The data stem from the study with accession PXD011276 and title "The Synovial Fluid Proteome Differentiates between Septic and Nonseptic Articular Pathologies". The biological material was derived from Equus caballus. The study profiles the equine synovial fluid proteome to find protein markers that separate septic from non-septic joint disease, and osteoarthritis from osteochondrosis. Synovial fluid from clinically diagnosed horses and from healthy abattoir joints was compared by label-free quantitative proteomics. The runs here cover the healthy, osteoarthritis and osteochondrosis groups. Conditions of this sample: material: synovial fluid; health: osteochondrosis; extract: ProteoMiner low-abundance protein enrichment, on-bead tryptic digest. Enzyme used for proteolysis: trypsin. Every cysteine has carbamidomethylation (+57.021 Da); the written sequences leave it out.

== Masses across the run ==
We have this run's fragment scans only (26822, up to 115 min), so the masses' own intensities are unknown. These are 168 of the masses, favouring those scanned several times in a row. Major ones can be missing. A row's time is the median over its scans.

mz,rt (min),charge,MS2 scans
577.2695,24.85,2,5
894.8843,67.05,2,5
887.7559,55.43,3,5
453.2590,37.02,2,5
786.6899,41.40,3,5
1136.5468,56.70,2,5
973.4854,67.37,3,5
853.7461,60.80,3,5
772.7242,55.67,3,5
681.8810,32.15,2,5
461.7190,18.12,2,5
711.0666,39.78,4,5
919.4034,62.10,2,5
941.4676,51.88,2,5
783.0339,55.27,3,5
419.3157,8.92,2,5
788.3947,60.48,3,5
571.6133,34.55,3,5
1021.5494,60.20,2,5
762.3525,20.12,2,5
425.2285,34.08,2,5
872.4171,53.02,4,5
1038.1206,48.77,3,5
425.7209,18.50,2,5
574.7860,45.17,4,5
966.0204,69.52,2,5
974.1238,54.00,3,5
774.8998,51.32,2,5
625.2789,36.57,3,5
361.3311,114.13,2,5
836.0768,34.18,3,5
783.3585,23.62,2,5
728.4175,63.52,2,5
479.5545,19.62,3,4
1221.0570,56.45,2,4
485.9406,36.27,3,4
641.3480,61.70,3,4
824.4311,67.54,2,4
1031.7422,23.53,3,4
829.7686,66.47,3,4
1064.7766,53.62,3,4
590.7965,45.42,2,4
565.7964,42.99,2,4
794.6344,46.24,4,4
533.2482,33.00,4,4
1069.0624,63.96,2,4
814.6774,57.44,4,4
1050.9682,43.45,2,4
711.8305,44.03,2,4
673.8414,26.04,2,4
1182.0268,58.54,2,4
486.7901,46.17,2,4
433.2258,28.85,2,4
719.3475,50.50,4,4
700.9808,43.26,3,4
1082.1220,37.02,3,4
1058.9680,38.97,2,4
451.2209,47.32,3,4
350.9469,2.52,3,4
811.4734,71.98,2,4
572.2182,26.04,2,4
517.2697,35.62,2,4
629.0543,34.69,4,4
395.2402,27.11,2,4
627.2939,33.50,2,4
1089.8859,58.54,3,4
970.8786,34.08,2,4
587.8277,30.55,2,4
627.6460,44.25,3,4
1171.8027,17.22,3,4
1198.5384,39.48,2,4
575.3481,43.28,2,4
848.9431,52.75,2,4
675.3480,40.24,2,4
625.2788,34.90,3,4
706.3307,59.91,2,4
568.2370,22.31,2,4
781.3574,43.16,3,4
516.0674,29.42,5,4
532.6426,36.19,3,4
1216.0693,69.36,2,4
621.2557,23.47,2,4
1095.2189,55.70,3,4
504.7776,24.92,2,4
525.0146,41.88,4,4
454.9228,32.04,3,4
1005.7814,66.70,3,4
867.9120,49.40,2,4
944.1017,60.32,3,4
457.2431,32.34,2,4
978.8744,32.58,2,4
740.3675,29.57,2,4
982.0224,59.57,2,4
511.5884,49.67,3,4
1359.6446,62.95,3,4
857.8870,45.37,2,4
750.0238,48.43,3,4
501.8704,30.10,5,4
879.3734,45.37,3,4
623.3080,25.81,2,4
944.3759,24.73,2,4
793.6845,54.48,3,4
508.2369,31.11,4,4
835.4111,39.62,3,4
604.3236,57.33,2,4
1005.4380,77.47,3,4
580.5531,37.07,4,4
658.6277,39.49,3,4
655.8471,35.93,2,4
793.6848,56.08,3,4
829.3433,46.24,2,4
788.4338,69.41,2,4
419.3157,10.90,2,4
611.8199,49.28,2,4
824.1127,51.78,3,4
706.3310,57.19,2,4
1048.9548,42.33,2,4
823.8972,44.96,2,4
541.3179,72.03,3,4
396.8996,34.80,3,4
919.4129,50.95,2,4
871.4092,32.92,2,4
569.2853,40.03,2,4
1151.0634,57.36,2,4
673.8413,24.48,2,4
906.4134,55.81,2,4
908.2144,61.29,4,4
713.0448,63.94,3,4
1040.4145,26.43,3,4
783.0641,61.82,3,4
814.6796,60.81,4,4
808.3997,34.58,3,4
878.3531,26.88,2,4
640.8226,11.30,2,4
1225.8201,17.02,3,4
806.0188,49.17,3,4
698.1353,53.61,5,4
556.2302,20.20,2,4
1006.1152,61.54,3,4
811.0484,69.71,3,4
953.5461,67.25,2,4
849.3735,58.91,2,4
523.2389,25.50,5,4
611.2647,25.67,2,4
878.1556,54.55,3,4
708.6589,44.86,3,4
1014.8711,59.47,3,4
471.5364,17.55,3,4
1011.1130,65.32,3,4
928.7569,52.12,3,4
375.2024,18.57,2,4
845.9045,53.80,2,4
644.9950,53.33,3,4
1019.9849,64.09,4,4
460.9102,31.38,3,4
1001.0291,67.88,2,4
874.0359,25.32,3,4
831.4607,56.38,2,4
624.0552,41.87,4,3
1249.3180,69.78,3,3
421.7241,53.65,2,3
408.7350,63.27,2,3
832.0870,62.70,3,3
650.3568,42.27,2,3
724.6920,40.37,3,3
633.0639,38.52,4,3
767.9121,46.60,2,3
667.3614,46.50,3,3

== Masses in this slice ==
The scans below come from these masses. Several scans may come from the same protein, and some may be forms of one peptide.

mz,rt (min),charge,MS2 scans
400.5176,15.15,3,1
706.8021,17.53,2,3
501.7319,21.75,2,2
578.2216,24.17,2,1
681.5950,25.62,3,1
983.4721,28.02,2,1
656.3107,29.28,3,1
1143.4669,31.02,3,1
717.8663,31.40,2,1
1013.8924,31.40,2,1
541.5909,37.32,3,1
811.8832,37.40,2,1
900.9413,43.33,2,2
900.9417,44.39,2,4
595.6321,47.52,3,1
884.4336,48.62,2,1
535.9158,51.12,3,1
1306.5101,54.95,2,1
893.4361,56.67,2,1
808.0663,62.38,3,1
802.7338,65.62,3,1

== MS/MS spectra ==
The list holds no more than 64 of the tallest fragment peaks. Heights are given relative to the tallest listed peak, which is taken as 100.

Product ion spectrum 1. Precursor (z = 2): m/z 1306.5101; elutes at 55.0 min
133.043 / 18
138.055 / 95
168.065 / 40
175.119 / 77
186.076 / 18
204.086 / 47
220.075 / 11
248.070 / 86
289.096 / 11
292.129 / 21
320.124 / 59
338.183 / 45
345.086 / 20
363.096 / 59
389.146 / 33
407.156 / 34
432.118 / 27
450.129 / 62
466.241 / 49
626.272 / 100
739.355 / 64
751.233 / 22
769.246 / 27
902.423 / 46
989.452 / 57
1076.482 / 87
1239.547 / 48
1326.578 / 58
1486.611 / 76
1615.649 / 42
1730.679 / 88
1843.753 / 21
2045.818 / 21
Explained peaks:
m/z 626.272: y4
m/z 1730.679: y13
m/z 1076.482: y8
m/z 248.070: internal SC
m/z 175.119: y1
m/z 1486.611: y11
m/z 739.355: y5
m/z 450.129: internal SCSD
m/z 320.124: b3
m/z 363.096: internal CSD
m/z 1326.578: y10
m/z 989.452: y7
m/z 466.241: y3
m/z 1239.547: y9
m/z 902.423: y6
m/z 338.183: y2
m/z 1615.649: y12
m/z 407.156: b4
m/z 389.146: b4-H2O
m/z 769.246: b7
m/z 751.233: b7-H2O
m/z 1843.753: y14
m/z 292.129: a3
m/z 2045.818: y16
m/z 345.086: internal CSD-H2O
m/z 133.043: imm. C(cam)
m/z 220.075: internal SC-CO
m/z 289.096: internal CQ
Ranking:
* DGFSCSDIDECSYSSYLCQYR [almost certain, 99%]

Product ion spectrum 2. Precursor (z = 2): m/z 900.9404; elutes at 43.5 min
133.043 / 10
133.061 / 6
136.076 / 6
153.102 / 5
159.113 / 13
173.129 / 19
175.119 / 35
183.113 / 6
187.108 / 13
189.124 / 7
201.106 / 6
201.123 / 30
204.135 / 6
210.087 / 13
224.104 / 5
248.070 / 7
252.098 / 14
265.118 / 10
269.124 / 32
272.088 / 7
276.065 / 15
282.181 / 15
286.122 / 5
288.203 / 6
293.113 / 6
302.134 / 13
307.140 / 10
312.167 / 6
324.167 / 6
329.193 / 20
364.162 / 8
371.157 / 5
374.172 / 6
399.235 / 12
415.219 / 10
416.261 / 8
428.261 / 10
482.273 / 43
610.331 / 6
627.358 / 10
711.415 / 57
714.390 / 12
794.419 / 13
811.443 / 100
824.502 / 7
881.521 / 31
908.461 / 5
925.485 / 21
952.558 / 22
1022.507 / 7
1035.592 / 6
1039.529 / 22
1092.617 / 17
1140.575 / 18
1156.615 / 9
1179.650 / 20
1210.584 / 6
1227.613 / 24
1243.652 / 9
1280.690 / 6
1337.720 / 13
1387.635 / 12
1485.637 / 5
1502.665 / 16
Explained peaks:
m/z 711.415: y7
m/z 175.119: y1
m/z 269.124: b3
m/z 881.521: y9
m/z 952.558: y10
m/z 1179.650: y13-CH4SO
m/z 329.193: y3
m/z 1092.617: y12-CH4SO
m/z 252.098: b3-NH3
m/z 1337.720: y15-CH4SO
m/z 428.261: y4
m/z 1243.652: y13
m/z 1156.615: y12
m/z 824.502: y8
m/z 1035.592: y11-CH4SO
m/z 1280.690: y14-CH4SO
m/z 312.167: y3-NH3
m/z 286.122: internal GPM
Ranking:
* NGPMGTSGM[Oxidation]AGLP[Oxidation]GLVGPR [more likely than not, 70%]

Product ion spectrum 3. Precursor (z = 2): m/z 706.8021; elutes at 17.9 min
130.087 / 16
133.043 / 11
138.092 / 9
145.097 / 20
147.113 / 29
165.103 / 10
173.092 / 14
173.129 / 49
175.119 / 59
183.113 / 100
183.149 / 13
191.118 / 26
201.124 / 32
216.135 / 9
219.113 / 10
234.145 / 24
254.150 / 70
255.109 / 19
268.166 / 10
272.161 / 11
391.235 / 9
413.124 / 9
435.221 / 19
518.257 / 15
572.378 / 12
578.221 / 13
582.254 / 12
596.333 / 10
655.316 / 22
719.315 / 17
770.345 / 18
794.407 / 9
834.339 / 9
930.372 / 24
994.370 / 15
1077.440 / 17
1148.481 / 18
Explained peaks:
m/z 183.113: b2-H2O
m/z 254.150: b3-H2O
m/z 173.129: a2
m/z 201.124: b2
m/z 147.113: y1
m/z 191.118: internal AF-CO
m/z 234.145: y2
m/z 930.372: y8-CH4SO
m/z 655.316: y6-CH4SO
m/z 145.097: internal TA-CO
m/z 435.221: y4
m/z 1148.481: y10-CH4SO
m/z 770.345: y7-CH4SO
m/z 719.315: y6
m/z 1077.440: y9-CH4SO
m/z 130.087: y1-NH3
m/z 518.257: y5-CH4SO
m/z 994.370: y8
m/z 173.092: internal TA
m/z 582.254: y5
m/z 133.043: imm. C(cam)
m/z 272.161: b3
m/z 219.113: internal AF
m/z 834.339: y7
m/z 216.135: y2-H2O
m/z 413.124: internal CDH
Ranking:
* VTAFCDHM[Oxidation]SNSK [almost certain, 99%]

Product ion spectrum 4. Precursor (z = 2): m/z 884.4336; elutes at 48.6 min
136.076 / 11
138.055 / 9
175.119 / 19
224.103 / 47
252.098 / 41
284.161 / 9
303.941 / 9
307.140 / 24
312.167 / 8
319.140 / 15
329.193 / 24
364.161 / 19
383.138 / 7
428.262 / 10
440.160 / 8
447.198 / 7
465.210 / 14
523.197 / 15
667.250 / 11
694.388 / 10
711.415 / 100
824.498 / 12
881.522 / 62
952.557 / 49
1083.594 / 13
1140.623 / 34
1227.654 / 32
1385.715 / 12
Explained peaks:
m/z 711.415: y7
m/z 881.522: y9
m/z 952.557: y10
m/z 224.103: a3
m/z 252.098: b3
m/z 1140.623: y12
m/z 1227.654: y13
m/z 329.193: y3
m/z 175.119: y1
m/z 523.197: b6-H2O
m/z 1083.594: y11
m/z 824.498: y8
m/z 1385.715: y15
m/z 667.250: b8-H2O
m/z 694.388: y7-NH3
m/z 428.262: y4
m/z 284.161: internal GLP[Oxidation]
m/z 312.167: y3-NH3
m/z 440.160: b5
m/z 383.138: b4
Ranking:
* N[Ammonia-loss]GPMGTSGMAGLP[Oxidation]GLVGPR [more likely than not, 75%]

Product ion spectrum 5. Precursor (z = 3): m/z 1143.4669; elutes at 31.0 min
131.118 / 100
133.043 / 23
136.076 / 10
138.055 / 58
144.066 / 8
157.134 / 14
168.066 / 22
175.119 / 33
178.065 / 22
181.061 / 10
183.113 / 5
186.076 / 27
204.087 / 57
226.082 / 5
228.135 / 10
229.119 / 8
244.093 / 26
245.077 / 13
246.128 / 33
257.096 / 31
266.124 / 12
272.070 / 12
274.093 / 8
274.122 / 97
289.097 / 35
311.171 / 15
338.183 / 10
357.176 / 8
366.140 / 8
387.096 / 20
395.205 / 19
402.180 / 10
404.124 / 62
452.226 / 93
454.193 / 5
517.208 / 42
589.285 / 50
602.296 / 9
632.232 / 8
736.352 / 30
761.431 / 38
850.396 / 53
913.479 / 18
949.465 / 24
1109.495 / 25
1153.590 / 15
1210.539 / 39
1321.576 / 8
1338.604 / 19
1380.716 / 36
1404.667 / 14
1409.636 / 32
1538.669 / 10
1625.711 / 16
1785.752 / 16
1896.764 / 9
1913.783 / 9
Explained peaks:
m/z 274.122: b2
m/z 452.226: y4
m/z 404.124: internal CQD
m/z 850.396: y7
m/z 589.285: y5
m/z 517.208: b4
m/z 1210.539: y10
m/z 289.097: internal CQ
m/z 246.128: a2
m/z 175.119: y1
m/z 1409.636: y12
m/z 736.352: y6
m/z 244.093: internal QD
m/z 1109.495: y9
m/z 949.465: y8
m/z 133.043: imm. C(cam)
m/z 1338.604: y11
m/z 395.205: y3
m/z 1625.711: y14
m/z 1785.752: y15
m/z 245.077: internal DE
m/z 266.124: internal HQ
m/z 402.180: b3
m/z 1538.669: y13
m/z 136.076: imm. Y
m/z 338.183: y2
m/z 1896.764: y16-NH3
m/z 1321.576: y11-NH3
m/z 357.176: internal QDI
m/z 229.119: internal DI
Ranking:
* LCQDIDECESGAHQCSEAQTCVNFHGGYR [almost certain, 99%]

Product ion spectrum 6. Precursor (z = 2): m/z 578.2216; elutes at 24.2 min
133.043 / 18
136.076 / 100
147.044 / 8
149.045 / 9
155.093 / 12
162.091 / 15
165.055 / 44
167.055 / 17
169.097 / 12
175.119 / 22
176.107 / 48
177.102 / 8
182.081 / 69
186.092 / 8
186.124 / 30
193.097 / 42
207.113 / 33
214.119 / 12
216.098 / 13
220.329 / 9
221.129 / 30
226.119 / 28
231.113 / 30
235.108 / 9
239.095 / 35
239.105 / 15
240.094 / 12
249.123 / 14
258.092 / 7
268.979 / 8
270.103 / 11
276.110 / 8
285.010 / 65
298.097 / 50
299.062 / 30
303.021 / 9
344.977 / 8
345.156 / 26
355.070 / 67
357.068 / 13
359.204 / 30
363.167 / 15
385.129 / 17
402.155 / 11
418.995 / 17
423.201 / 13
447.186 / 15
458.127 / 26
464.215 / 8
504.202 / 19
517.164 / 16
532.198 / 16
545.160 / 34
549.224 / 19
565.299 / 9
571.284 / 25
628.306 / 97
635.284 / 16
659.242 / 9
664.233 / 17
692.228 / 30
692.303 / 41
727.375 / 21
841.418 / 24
Explained peaks:
m/z 136.076: imm. Y
m/z 182.081: y1
m/z 207.113: a2
m/z 692.228: b5
m/z 504.202: a4
m/z 133.043: imm. C(cam)
m/z 664.233: a5
m/z 532.198: b4
m/z 239.105: y2
m/z 447.186: y4-NH3
m/z 235.108: b2
m/z 464.215: y4
Ranking:
* FSCHCPQGY [more likely than not, 75%]

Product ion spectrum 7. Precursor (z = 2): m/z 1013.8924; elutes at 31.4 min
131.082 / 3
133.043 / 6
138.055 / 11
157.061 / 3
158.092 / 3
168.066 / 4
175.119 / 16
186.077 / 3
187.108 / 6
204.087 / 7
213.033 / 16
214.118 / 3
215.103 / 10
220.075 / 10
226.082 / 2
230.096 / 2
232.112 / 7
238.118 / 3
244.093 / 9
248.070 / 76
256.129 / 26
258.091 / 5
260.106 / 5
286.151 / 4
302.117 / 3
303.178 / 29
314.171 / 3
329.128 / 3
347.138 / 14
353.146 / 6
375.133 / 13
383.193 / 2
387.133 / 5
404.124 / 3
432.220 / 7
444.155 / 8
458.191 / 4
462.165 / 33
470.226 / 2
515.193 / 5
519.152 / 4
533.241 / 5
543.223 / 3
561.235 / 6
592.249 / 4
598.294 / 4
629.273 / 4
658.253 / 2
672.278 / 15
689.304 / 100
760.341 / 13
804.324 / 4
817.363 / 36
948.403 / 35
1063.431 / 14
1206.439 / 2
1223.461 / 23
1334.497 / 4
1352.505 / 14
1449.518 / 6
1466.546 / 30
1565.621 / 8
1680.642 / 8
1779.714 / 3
Explained peaks:
m/z 689.304: y5
m/z 248.070: b2
m/z 817.363: y7
m/z 948.403: y8
m/z 462.165: b4
m/z 1466.546: y12
m/z 303.178: y2
m/z 1223.461: y10
m/z 175.119: y1
m/z 672.278: y5-NH3
m/z 1352.505: y11
m/z 347.138: b3
m/z 1063.431: y9
m/z 760.341: y6
m/z 375.133: internal CVD
m/z 220.075: a2
m/z 215.103: internal VD
m/z 244.093: internal NE
m/z 1680.642: y14
m/z 444.155: b4-H2O
m/z 1565.621: y13
m/z 232.112: internal CV-CO
m/z 432.220: y3
m/z 187.108: internal VD-CO
m/z 1449.518: y12-NH3
m/z 133.043: imm. C(cam)
m/z 561.235: b5
m/z 260.106: internal CV
m/z 533.241: a5
m/z 515.193: internal PCEQ
m/z 258.091: internal PC
m/z 387.133: internal PCE
m/z 1334.497: y11-H2O
m/z 592.249: y4
m/z 286.151: y2-NH3
m/z 804.324: b7
m/z 458.191: internal DVNE
m/z 519.152: internal NECD
m/z 329.128: b3-H2O
m/z 214.118: internal VN
m/z 543.223: b5-H2O
m/z 404.124: internal NEC
m/z 158.092: y1-NH3
m/z 314.171: internal VDV
m/z 1779.714: y15
m/z 1206.439: y10-NH3
m/z 226.082: internal NE-H2O
m/z 658.253: b6-NH3
m/z 230.096: internal PC-CO
Ranking:
* SCVDVNECDMGAPCEQR [almost certain, 99%]

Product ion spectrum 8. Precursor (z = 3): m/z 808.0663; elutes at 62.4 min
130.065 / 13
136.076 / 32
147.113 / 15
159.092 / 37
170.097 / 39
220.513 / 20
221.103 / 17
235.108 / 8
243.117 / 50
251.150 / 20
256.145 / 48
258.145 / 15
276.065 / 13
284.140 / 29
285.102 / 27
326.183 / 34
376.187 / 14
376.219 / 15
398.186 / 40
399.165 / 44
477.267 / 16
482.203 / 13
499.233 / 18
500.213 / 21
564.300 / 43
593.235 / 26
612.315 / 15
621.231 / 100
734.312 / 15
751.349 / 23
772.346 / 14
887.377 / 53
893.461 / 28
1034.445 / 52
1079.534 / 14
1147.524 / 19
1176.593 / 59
Explained peaks:
m/z 1176.593: y10
m/z 887.377: b7
m/z 1034.445: b8
m/z 256.145: internal PW-CO
m/z 399.165: internal PWD
m/z 564.300: y5
m/z 398.186: b3
m/z 159.092: imm. W
m/z 284.140: internal PW
m/z 893.461: y8
m/z 285.102: b2
m/z 500.213: internal PWDT
m/z 251.150: internal HI
m/z 1147.524: b9
m/z 499.233: b4
m/z 221.103: b2-CH4SO
m/z 477.267: y4
m/z 258.145: y2-NH3
m/z 376.219: y3
m/z 612.315: b5
m/z 147.113: y1
m/z 1079.534: y9
m/z 376.187: internal DFI
m/z 772.346: b6
m/z 276.065: internal CD
Ranking:
* M[Oxidation]HITLCDFIVPWDTLSTTQK [almost certain, 99%]

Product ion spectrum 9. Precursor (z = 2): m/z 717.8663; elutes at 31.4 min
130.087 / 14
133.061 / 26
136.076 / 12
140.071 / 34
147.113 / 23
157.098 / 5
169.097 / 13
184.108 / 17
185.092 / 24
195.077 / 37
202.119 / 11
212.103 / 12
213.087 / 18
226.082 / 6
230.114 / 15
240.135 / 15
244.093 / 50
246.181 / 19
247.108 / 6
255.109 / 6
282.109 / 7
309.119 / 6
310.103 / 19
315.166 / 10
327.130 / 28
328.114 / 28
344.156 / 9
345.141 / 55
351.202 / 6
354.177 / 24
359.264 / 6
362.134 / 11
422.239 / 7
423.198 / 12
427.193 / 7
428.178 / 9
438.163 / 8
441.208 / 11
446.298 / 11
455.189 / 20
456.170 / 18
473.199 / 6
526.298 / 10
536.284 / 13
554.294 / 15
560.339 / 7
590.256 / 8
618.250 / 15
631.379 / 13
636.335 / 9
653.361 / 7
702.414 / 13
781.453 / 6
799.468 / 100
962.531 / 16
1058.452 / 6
Explained peaks:
m/z 799.468: y8
m/z 345.141: b3
m/z 244.093: internal DQ
m/z 327.130: b3-H2O
m/z 328.114: b3-NH3
m/z 354.177: internal PAAN
m/z 147.113: y1
m/z 455.189: b4-H2O
m/z 246.181: y2
m/z 213.087: b2-NH3
m/z 456.170: b4-NH3
m/z 962.531: y9
m/z 618.250: b5-H2O
m/z 554.294: internal PAANSL
m/z 230.114: b2
m/z 240.135: internal PAA
m/z 130.087: y1-NH3
m/z 169.097: internal PA
m/z 631.379: y6
m/z 702.414: y7
m/z 136.076: imm. Y
m/z 212.103: b2-H2O
m/z 446.298: y4
m/z 202.119: a2
m/z 441.208: internal PAANS
m/z 315.166: internal NSL
m/z 344.156: internal AANS
m/z 560.339: y5
m/z 473.199: b4
m/z 359.264: y3
m/z 1058.452: b10-H2O
m/z 781.453: y8-H2O
Ranking:
* QTDQYPAANSLVK [almost certain, 99%]

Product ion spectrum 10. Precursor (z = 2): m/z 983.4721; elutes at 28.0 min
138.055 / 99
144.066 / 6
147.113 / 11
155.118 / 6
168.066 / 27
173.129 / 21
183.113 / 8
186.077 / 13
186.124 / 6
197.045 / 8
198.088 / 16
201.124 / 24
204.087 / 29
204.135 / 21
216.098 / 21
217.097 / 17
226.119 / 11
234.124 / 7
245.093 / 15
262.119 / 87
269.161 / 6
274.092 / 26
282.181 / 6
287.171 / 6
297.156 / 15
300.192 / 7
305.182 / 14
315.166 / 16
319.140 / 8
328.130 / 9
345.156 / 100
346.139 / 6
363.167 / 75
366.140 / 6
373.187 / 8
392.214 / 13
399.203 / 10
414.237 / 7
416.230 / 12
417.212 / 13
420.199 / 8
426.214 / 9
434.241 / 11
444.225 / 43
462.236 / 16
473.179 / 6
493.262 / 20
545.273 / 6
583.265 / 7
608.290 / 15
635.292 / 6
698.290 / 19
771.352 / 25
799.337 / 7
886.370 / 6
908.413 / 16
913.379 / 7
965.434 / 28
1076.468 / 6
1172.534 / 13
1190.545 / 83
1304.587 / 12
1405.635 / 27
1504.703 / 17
Explained peaks:
m/z 345.156: b3-H2O
m/z 262.119: b2
m/z 1190.545: y11
m/z 363.167: b3
m/z 444.225: b4-H2O
m/z 965.434: y9
m/z 1405.635: y13
m/z 771.352: y7
m/z 201.124: internal TV
m/z 173.129: internal TV-CO
m/z 204.135: y2
m/z 216.098: internal NT
m/z 493.262: y5
m/z 698.290: internal PQGHYD
m/z 1504.703: y14
m/z 462.236: b4
m/z 315.166: internal NTV
m/z 198.088: internal NT-H2O
m/z 908.413: y8
m/z 245.093: b2-NH3
m/z 608.290: y6
m/z 297.156: internal NTV-H2O
m/z 305.182: y3
m/z 1172.534: y11-H2O
m/z 392.214: y4
m/z 1304.587: y12
m/z 226.119: internal PQ
m/z 434.241: a4
m/z 147.113: y1
m/z 420.199: internal PQGH
m/z 183.113: internal TV-H2O
m/z 583.265: internal PQGHY
m/z 300.192: internal TVV
m/z 414.237: internal NTVV
m/z 234.124: a2
m/z 473.179: internal GHYD
m/z 1076.468: y10-NH3
m/z 282.181: internal TVV-H2O
m/z 287.171: y3-H2O
m/z 186.124: y2-H2O
m/z 346.139: b3-NH3
Ranking:
* FNTVVTNPQGHYDTSTGK [almost certain, 99%]

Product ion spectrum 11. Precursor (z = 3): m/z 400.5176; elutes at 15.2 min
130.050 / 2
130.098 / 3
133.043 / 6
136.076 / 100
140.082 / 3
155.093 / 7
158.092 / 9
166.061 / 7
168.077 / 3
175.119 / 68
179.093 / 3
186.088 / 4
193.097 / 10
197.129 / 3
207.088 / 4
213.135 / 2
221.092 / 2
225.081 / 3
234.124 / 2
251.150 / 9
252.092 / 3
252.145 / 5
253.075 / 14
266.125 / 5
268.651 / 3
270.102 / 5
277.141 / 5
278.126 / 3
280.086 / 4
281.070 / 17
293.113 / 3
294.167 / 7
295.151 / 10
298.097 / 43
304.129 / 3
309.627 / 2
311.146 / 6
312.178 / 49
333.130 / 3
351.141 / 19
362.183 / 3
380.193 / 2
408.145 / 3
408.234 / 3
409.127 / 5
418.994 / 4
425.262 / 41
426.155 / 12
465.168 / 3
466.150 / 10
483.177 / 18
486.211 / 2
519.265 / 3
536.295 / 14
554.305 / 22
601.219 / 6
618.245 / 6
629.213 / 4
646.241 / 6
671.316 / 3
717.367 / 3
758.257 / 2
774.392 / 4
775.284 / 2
Explained peaks:
m/z 136.076: imm. Y
m/z 175.119: y1
m/z 312.178: y2
m/z 298.097: b2
m/z 425.262: y3
m/z 554.305: y4
m/z 483.177: b4
m/z 536.295: y4-H2O
m/z 426.155: b3
m/z 295.151: y2-NH3
m/z 466.150: b4-NH3
m/z 193.097: internal GY-CO
m/z 158.092: y1-NH3
m/z 251.150: internal LH
m/z 294.167: y2-H2O
m/z 646.241: b5
m/z 133.043: a1
m/z 618.245: a5
m/z 409.127: b3-NH3
m/z 266.125: internal HQ
m/z 270.102: a2
m/z 280.086: b2-H2O
m/z 774.392: y6
m/z 629.213: b5-NH3
m/z 186.088: internal QG
m/z 408.145: b3-H2O
m/z 408.234: y3-NH3
m/z 362.183: internal ELH-H2O
m/z 717.367: y5
m/z 293.113: internal YE
m/z 465.168: b4-H2O
m/z 268.651: y4-H2O++
m/z 213.135: y3++
m/z 380.193: internal ELH
m/z 775.284: b6
m/z 486.211: internal HQGY
m/z 758.257: b6-NH3
m/z 221.092: internal GY
Ranking:
* CHQGYELHR [almost certain, 99%]

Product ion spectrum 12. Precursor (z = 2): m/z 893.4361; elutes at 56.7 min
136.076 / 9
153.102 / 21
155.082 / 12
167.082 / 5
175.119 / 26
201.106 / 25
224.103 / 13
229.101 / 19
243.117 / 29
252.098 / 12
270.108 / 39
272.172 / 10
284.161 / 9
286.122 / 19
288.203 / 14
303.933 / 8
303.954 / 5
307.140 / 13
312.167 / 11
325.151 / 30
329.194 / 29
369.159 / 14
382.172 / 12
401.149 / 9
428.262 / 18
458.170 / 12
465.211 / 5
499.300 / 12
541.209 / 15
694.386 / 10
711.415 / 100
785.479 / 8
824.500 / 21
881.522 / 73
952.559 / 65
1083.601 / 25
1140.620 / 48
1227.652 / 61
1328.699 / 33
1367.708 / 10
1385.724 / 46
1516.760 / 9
Explained peaks:
m/z 711.415: y7
m/z 881.522: y9
m/z 952.559: y10
m/z 1227.652: y13
m/z 1140.620: y12
m/z 1385.724: y15
m/z 270.108: b3
m/z 1328.699: y14
m/z 329.194: y3
m/z 175.119: y1
m/z 201.106: internal PM-CO
m/z 1083.601: y11
m/z 824.500: y8
m/z 286.122: internal GPM
m/z 229.101: internal PM
m/z 428.262: y4
m/z 541.209: b6-H2O
m/z 252.098: b3-H2O
m/z 155.082: internal GP
m/z 458.170: b5
m/z 312.167: y3-NH3
m/z 272.172: y2
m/z 1367.708: y15-H2O
m/z 694.386: y7-NH3
m/z 401.149: b4
m/z 1516.760: y16
m/z 284.161: internal GLP[Oxidation]
Ranking:
* N[Deamidated]GPMGTSGMAGLP[Oxidation]GLVGPR [almost certain, 99%]

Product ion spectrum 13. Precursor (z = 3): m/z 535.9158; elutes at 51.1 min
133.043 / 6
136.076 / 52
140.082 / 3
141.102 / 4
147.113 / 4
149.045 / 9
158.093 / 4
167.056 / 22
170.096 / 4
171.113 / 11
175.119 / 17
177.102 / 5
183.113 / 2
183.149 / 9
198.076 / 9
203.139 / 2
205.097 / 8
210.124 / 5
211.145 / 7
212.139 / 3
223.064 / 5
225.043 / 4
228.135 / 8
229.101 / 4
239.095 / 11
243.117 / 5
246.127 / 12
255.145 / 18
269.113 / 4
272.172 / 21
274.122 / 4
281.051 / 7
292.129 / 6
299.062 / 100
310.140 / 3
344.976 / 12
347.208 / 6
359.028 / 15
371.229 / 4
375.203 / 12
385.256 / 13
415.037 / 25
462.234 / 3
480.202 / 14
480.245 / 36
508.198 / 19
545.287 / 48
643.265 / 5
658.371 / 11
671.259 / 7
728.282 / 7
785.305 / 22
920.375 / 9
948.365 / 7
Explained peaks:
m/z 136.076: imm. Y
m/z 545.287: y4
m/z 785.305: b7
m/z 272.172: y2
m/z 508.198: b4
m/z 255.145: y2-NH3
m/z 175.119: y1
m/z 480.202: a4
m/z 385.256: y3
m/z 246.127: a2
m/z 658.371: y5
m/z 920.375: a8
m/z 728.282: b6
m/z 671.259: b5
m/z 948.365: b8
m/z 133.043: a1
m/z 643.265: a5
m/z 274.122: b2
m/z 158.093: y1-NH3
Ranking:
* CIN[Ammonia-loss]HYGGYLCLPR [more likely than not, 75%]

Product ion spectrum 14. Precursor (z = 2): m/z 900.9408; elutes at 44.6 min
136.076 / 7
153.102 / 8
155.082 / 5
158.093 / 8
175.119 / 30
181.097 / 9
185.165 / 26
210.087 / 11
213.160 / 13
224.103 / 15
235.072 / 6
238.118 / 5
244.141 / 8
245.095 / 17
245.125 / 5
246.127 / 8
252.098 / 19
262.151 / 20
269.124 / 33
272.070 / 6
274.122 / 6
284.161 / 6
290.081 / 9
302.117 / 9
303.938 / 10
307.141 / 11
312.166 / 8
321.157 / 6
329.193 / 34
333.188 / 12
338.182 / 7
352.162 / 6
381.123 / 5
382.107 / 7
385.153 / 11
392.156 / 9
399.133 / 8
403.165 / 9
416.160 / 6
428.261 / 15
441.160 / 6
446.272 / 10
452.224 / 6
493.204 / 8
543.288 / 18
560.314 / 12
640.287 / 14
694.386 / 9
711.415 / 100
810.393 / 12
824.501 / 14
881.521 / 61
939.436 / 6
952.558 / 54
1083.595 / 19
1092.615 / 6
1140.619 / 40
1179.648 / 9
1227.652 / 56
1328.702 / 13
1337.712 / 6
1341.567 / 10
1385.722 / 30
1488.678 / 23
Compared with scan 12, this peptide measures about 15.01 Da heavier. The peaks in common include scan 12's y8, y9, y10, y11, y12, y13, y14 and y15. Moved by the same mass: scan 12's b4 to 416.160.
Explained peaks:
m/z 711.415: y7
m/z 881.521: y9
m/z 1227.652: y13
m/z 952.558: y10
m/z 1140.619: y12
m/z 329.193: y3
m/z 269.124: b3
m/z 175.119: y1
m/z 1385.722: y15
m/z 185.165: internal LV-CO
m/z 252.098: b3-NH3
m/z 1083.595: y11
m/z 245.095: internal PM[Oxidation]
m/z 428.261: y4
m/z 824.501: y8
m/z 1328.702: y14
m/z 213.160: internal LV
m/z 302.117: internal GPM[Oxidation]
m/z 403.165: internal PM[Oxidation]GT
m/z 694.386: y7-NH3
m/z 158.093: y1-NH3
m/z 399.133: b4-NH3
m/z 312.166: y3-NH3
m/z 284.161: internal GLP[Oxidation]
m/z 416.160: b4
m/z 352.162: b4-CH4SO
m/z 155.082: internal GP
Ranking:
* NGPM[Oxidation]GTSGMAGLP[Oxidation]GLVGPR [almost certain, 99%]

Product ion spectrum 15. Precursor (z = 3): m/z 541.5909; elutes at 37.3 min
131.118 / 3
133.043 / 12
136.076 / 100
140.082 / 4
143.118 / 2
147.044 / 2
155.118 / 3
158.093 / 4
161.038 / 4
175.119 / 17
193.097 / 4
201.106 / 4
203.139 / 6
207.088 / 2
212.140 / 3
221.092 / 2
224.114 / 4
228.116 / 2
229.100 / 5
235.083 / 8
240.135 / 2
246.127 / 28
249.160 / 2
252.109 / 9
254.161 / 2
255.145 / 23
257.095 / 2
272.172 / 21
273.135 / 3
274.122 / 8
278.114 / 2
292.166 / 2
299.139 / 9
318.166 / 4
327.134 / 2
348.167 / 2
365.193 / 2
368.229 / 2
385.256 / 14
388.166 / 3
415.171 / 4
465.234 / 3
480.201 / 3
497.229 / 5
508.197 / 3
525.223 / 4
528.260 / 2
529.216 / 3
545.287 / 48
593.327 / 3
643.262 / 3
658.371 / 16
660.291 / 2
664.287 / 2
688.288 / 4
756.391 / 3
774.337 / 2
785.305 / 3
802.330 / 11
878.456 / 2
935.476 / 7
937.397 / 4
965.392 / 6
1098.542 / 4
Explained peaks:
m/z 136.076: imm. Y
m/z 545.287: y4
m/z 246.127: a2
m/z 255.145: y2-NH3
m/z 272.172: y2
m/z 175.119: y1
m/z 658.371: y5
m/z 385.256: y3
m/z 133.043: a1
m/z 802.330: b7
m/z 252.109: internal NH
m/z 274.122: b2
m/z 935.476: y8
m/z 965.392: b8
m/z 497.229: a4
m/z 937.397: a8
m/z 525.223: b4
m/z 1098.542: y9
m/z 415.171: internal NHY
m/z 158.093: y1-NH3
m/z 224.114: internal NH-CO
m/z 193.097: internal YG-CO
m/z 688.288: b5
m/z 785.305: b7-NH3
m/z 508.197: b4-NH3
m/z 388.166: b3
m/z 878.456: y7
m/z 660.291: a5
m/z 368.229: y3-NH3
m/z 528.260: y4-NH3
m/z 365.193: internal INH
m/z 774.337: a7
m/z 221.092: internal YG
m/z 278.114: internal YGG
m/z 254.161: y2-H2O
Ranking:
* CINHYGGYLCLPR [almost certain, 99%]

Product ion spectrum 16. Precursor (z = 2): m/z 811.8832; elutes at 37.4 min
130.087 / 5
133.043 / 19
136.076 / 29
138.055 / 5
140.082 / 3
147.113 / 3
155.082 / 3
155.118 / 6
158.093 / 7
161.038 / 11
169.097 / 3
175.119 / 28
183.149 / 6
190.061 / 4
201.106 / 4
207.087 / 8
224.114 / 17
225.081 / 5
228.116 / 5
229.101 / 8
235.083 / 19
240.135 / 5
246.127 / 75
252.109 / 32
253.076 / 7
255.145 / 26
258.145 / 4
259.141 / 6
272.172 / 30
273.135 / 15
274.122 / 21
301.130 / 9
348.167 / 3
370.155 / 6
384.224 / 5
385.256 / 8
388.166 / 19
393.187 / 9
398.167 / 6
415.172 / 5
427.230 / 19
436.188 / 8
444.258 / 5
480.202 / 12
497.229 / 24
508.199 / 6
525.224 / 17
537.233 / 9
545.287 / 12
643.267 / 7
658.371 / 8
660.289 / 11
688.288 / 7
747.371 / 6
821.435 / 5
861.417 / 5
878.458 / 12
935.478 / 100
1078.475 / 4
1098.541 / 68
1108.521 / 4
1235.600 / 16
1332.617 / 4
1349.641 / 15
Same neutral mass as scan 15, at another charge and at about the same time. Recurring here: scan 15's y1, y2, y3, y4, y5, y7, y8 and y9.
Explained peaks:
m/z 935.478: y8
m/z 246.127: a2
m/z 1098.541: y9
m/z 252.109: internal NH
m/z 272.172: y2
m/z 136.076: imm. Y
m/z 175.119: y1
m/z 255.145: y2-NH3
m/z 497.229: a4
m/z 274.122: b2
m/z 133.043: a1
m/z 388.166: b3
m/z 224.114: internal NH-CO
m/z 525.224: b4
m/z 1235.600: y10
m/z 273.135: internal HY-CO
m/z 1349.641: y11
m/z 878.458: y7
m/z 545.287: y4
m/z 660.289: a5
m/z 301.130: internal HY
m/z 658.371: y5
m/z 385.256: y3
m/z 688.288: b5
m/z 158.093: y1-NH3
m/z 508.199: b4-NH3
m/z 370.155: b3-H2O
m/z 821.435: y6
m/z 415.172: internal NHY
m/z 1078.475: b9
m/z 1332.617: y11-NH3
Ranking:
* CINHYGGYLCLPR [almost certain, 99%]

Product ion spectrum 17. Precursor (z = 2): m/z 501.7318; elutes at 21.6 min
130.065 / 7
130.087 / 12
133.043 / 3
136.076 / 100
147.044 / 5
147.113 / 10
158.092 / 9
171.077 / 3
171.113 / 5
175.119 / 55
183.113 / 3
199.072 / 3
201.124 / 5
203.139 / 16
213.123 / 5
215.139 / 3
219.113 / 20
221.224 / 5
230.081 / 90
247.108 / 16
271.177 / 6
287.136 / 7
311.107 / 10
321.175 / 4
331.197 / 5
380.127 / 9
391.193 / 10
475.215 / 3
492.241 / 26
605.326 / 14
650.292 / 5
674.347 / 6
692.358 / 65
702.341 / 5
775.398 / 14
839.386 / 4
Explained peaks:
m/z 136.076: imm. Y
m/z 692.358: y6
m/z 175.119: y1
m/z 492.241: y4
m/z 247.108: b2-CH4SO
m/z 775.398: y7-CH4SO
m/z 605.326: y5
m/z 311.107: b2
m/z 391.193: y3
m/z 158.092: y1-NH3
m/z 380.127: b3-H2O
m/z 287.136: y2-NH3
m/z 674.347: y6-H2O
m/z 201.124: internal SI
m/z 839.386: y7
m/z 183.113: internal SI-H2O
m/z 215.139: internal IT
m/z 475.215: y4-NH3
Ranking:
* YM[Oxidation]SITSER [almost certain, 99%]

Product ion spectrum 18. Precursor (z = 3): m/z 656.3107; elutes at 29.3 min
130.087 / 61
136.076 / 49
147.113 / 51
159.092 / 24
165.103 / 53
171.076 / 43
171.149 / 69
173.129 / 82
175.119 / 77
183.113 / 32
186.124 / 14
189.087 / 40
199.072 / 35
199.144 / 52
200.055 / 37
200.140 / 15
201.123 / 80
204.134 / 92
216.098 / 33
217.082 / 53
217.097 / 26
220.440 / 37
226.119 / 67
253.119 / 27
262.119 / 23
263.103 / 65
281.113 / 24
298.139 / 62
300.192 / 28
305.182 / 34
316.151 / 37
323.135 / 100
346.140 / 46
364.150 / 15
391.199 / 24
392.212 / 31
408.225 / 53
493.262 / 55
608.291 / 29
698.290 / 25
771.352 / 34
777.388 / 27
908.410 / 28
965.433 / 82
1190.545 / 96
Relative to scan 10, this peptide measures about 0.98 Da heavier. Recurring here: scan 10's y3, y4, y5, y6, y7, y8, y9 and y11. Moved by the same mass: that scan's b2 to 263.103, b3 to 364.150.
Explained peaks:
m/z 1190.545: y11
m/z 204.134: y2
m/z 965.433: y9
m/z 263.103: b2
m/z 298.139: internal N[Deamidated]TV-H2O
m/z 130.087: y1-NH3
m/z 493.262: y5
m/z 147.113: y1
m/z 136.076: imm. Y
m/z 346.140: b3-H2O
m/z 316.151: internal N[Deamidated]TV
m/z 305.182: y3
m/z 771.352: y7
m/z 392.212: y4
m/z 608.291: y6
m/z 908.410: y8
m/z 300.192: internal TVV
m/z 698.290: internal PQGHYD
m/z 364.150: b3
m/z 186.124: y2-H2O
Ranking:
* FN[Deamidated]TVVTNPQGHYDTSTGK [almost certain, 98%]

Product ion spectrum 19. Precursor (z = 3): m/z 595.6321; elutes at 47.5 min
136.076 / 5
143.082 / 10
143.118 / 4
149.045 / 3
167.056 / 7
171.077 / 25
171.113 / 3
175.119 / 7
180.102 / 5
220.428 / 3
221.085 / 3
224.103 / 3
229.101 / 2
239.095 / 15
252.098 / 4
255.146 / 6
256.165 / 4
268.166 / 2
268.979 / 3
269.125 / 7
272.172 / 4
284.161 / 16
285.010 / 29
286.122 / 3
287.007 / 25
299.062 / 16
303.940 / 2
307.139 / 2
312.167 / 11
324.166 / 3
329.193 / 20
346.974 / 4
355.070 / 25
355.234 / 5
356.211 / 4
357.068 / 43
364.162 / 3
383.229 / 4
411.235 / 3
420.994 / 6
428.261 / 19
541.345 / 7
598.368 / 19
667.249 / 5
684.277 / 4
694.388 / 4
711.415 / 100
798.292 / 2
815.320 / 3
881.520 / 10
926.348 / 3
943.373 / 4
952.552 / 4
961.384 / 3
Against scan 14, the neutral mass is about 15.99 Da lighter. The peaks in common include that scan's b3, y1, y3, y4, y7, y9 and y10.
Explained peaks:
m/z 711.415: y7
m/z 171.077: internal P[Oxidation]G
m/z 329.193: y3
m/z 428.261: y4
m/z 598.368: y6
m/z 284.161: internal GLP[Oxidation]
m/z 312.167: y3-NH3
m/z 881.520: y9
m/z 143.082: internal P[Oxidation]G-CO
m/z 175.119: y1
m/z 541.345: y5
m/z 269.125: b3
m/z 255.146: y2-NH3
m/z 943.373: b11-H2O
m/z 383.229: internal P[Oxidation]GLV
m/z 272.172: y2
m/z 952.552: y10
m/z 684.277: b8-H2O
m/z 694.388: y7-NH3
m/z 356.211: y7++
m/z 143.118: internal GL-CO
m/z 252.098: b3-NH3
m/z 411.235: y4-NH3
m/z 815.320: b9-H2O
m/z 961.384: b11
m/z 171.113: internal GL
m/z 286.122: internal GPM
m/z 229.101: internal PM
Ranking:
* NGPMGTSGMAGLP[Oxidation]GLVGPR [almost certain, 99%]

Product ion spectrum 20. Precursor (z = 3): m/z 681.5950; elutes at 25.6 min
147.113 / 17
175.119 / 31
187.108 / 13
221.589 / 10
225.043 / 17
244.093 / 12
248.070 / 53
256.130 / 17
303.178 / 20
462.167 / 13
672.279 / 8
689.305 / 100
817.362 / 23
Compared with scan 7, this peptide measures about 15.99 Da heavier. Recurring here: that scan's b2, b4, y1, y2, y5 and y7.
Explained peaks:
m/z 689.305: y5
m/z 248.070: b2
m/z 175.119: y1
m/z 817.362: y7
m/z 303.178: y2
m/z 462.167: b4
m/z 244.093: internal NE
m/z 672.279: y5-NH3
Ranking:
* SCVDVNECDM[Oxidation]GAPCEQR [highly likely, 90%]

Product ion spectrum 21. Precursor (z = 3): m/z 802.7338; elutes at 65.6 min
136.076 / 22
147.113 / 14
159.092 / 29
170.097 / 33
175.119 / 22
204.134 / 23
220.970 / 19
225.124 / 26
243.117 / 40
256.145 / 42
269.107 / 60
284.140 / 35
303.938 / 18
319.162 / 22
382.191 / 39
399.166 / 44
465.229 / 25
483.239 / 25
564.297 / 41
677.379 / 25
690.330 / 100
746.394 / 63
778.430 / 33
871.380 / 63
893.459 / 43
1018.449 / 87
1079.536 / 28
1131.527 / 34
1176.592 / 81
Against scan 8, the neutral mass is about 16.00 Da lighter. The peaks in common include that scan's y1, y5, y8, y9 and y10. Moved by the same mass: that scan's b2 to 269.107, b3 to 382.191, b4 to 483.239, b7 to 871.380, b8 to 1018.449.
Explained peaks:
m/z 1018.449: b8
m/z 1176.592: y10
m/z 871.380: b7
m/z 269.107: b2
m/z 399.166: internal PWD
m/z 893.459: y8
m/z 256.145: internal PW-CO
m/z 564.297: y5
m/z 382.191: b3
m/z 284.140: internal PW
m/z 1131.527: b9
m/z 778.430: y7
m/z 159.092: imm. W
m/z 1079.536: y9
m/z 465.229: b4-H2O
m/z 677.379: y6
m/z 483.239: b4
m/z 147.113: y1
Ranking:
* MHITLCDFIVPWDTLSTTQK [almost certain, 99%]

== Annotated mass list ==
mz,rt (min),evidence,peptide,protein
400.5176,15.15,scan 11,CHQGYELHR,EFEMP2
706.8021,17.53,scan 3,VTAFCDHM[Oxidation]SNSK,ADIB
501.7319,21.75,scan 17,YM[Oxidation]SITSER,EFEMP2
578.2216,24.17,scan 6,FSCHCPQGY (uncertain),"EFEMP2, if the peptide is right"
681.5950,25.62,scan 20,SCVDVNECDM[Oxidation]GAPCEQR,EFEMP2
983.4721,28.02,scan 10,FNTVVTNPQGHYDTSTGK,ADIB
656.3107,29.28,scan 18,FN[Deamidated]TVVTNPQGHYDTSTGK,ADIB
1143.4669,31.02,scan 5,LCQDIDECESGAHQCSEAQTCVNFHGGYR,EFEMP2
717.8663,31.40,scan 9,QTDQYPAANSLVK,ADIB
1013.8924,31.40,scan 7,SCVDVNECDMGAPCEQR,EFEMP2
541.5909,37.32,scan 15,CINHYGGYLCLPR,EFEMP2
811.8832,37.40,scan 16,CINHYGGYLCLPR,EFEMP2
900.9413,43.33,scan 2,NGPMGTSGM[Oxidation]AGLP[Oxidation]GLVGPR (uncertain),"ADIB, if the peptide is right"
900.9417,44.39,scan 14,NGPM[Oxidation]GTSGMAGLP[Oxidation]GLVGPR,ADIB
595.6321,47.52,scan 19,NGPMGTSGMAGLP[Oxidation]GLVGPR,ADIB
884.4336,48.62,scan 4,N[Ammonia-loss]GPMGTSGMAGLP[Oxidation]GLVGPR (uncertain),"ADIB, if the peptide is right"
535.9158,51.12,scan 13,CIN[Ammonia-loss]HYGGYLCLPR (uncertain),"EFEMP2, if the peptide is right"
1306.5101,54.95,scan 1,DGFSCSDIDECSYSSYLCQYR,EFEMP2
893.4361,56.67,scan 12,N[Deamidated]GPMGTSGMAGLP[Oxidation]GLVGPR,ADIB
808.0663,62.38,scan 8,M[Oxidation]HITLCDFIVPWDTLSTTQK,TIMP2
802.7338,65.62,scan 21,MHITLCDFIVPWDTLSTTQK,TIMP2

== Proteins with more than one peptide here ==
- Scans 1, 5, 7, 11, 15, 16, 17 and 20: 6 peptides of EGF-containing fibulin-like extracellular matrix protein 2 (EFEMP2, A0A5F5PL54). These scans cover residues 145-157, 274-290, 302-331, 354-382 and 421-428 of its 517 residues. Scans 6 and 13 may belong here too.
- Scans 3, 9, 10, 12, 14, 18 and 19: 4 peptides of Adiponectin B (ADIB, A0A3B0ITF5). These scans cover residues 105-123, 145-175 and 207-218 of its 263 residues. Scans 2 and 4 may belong here too.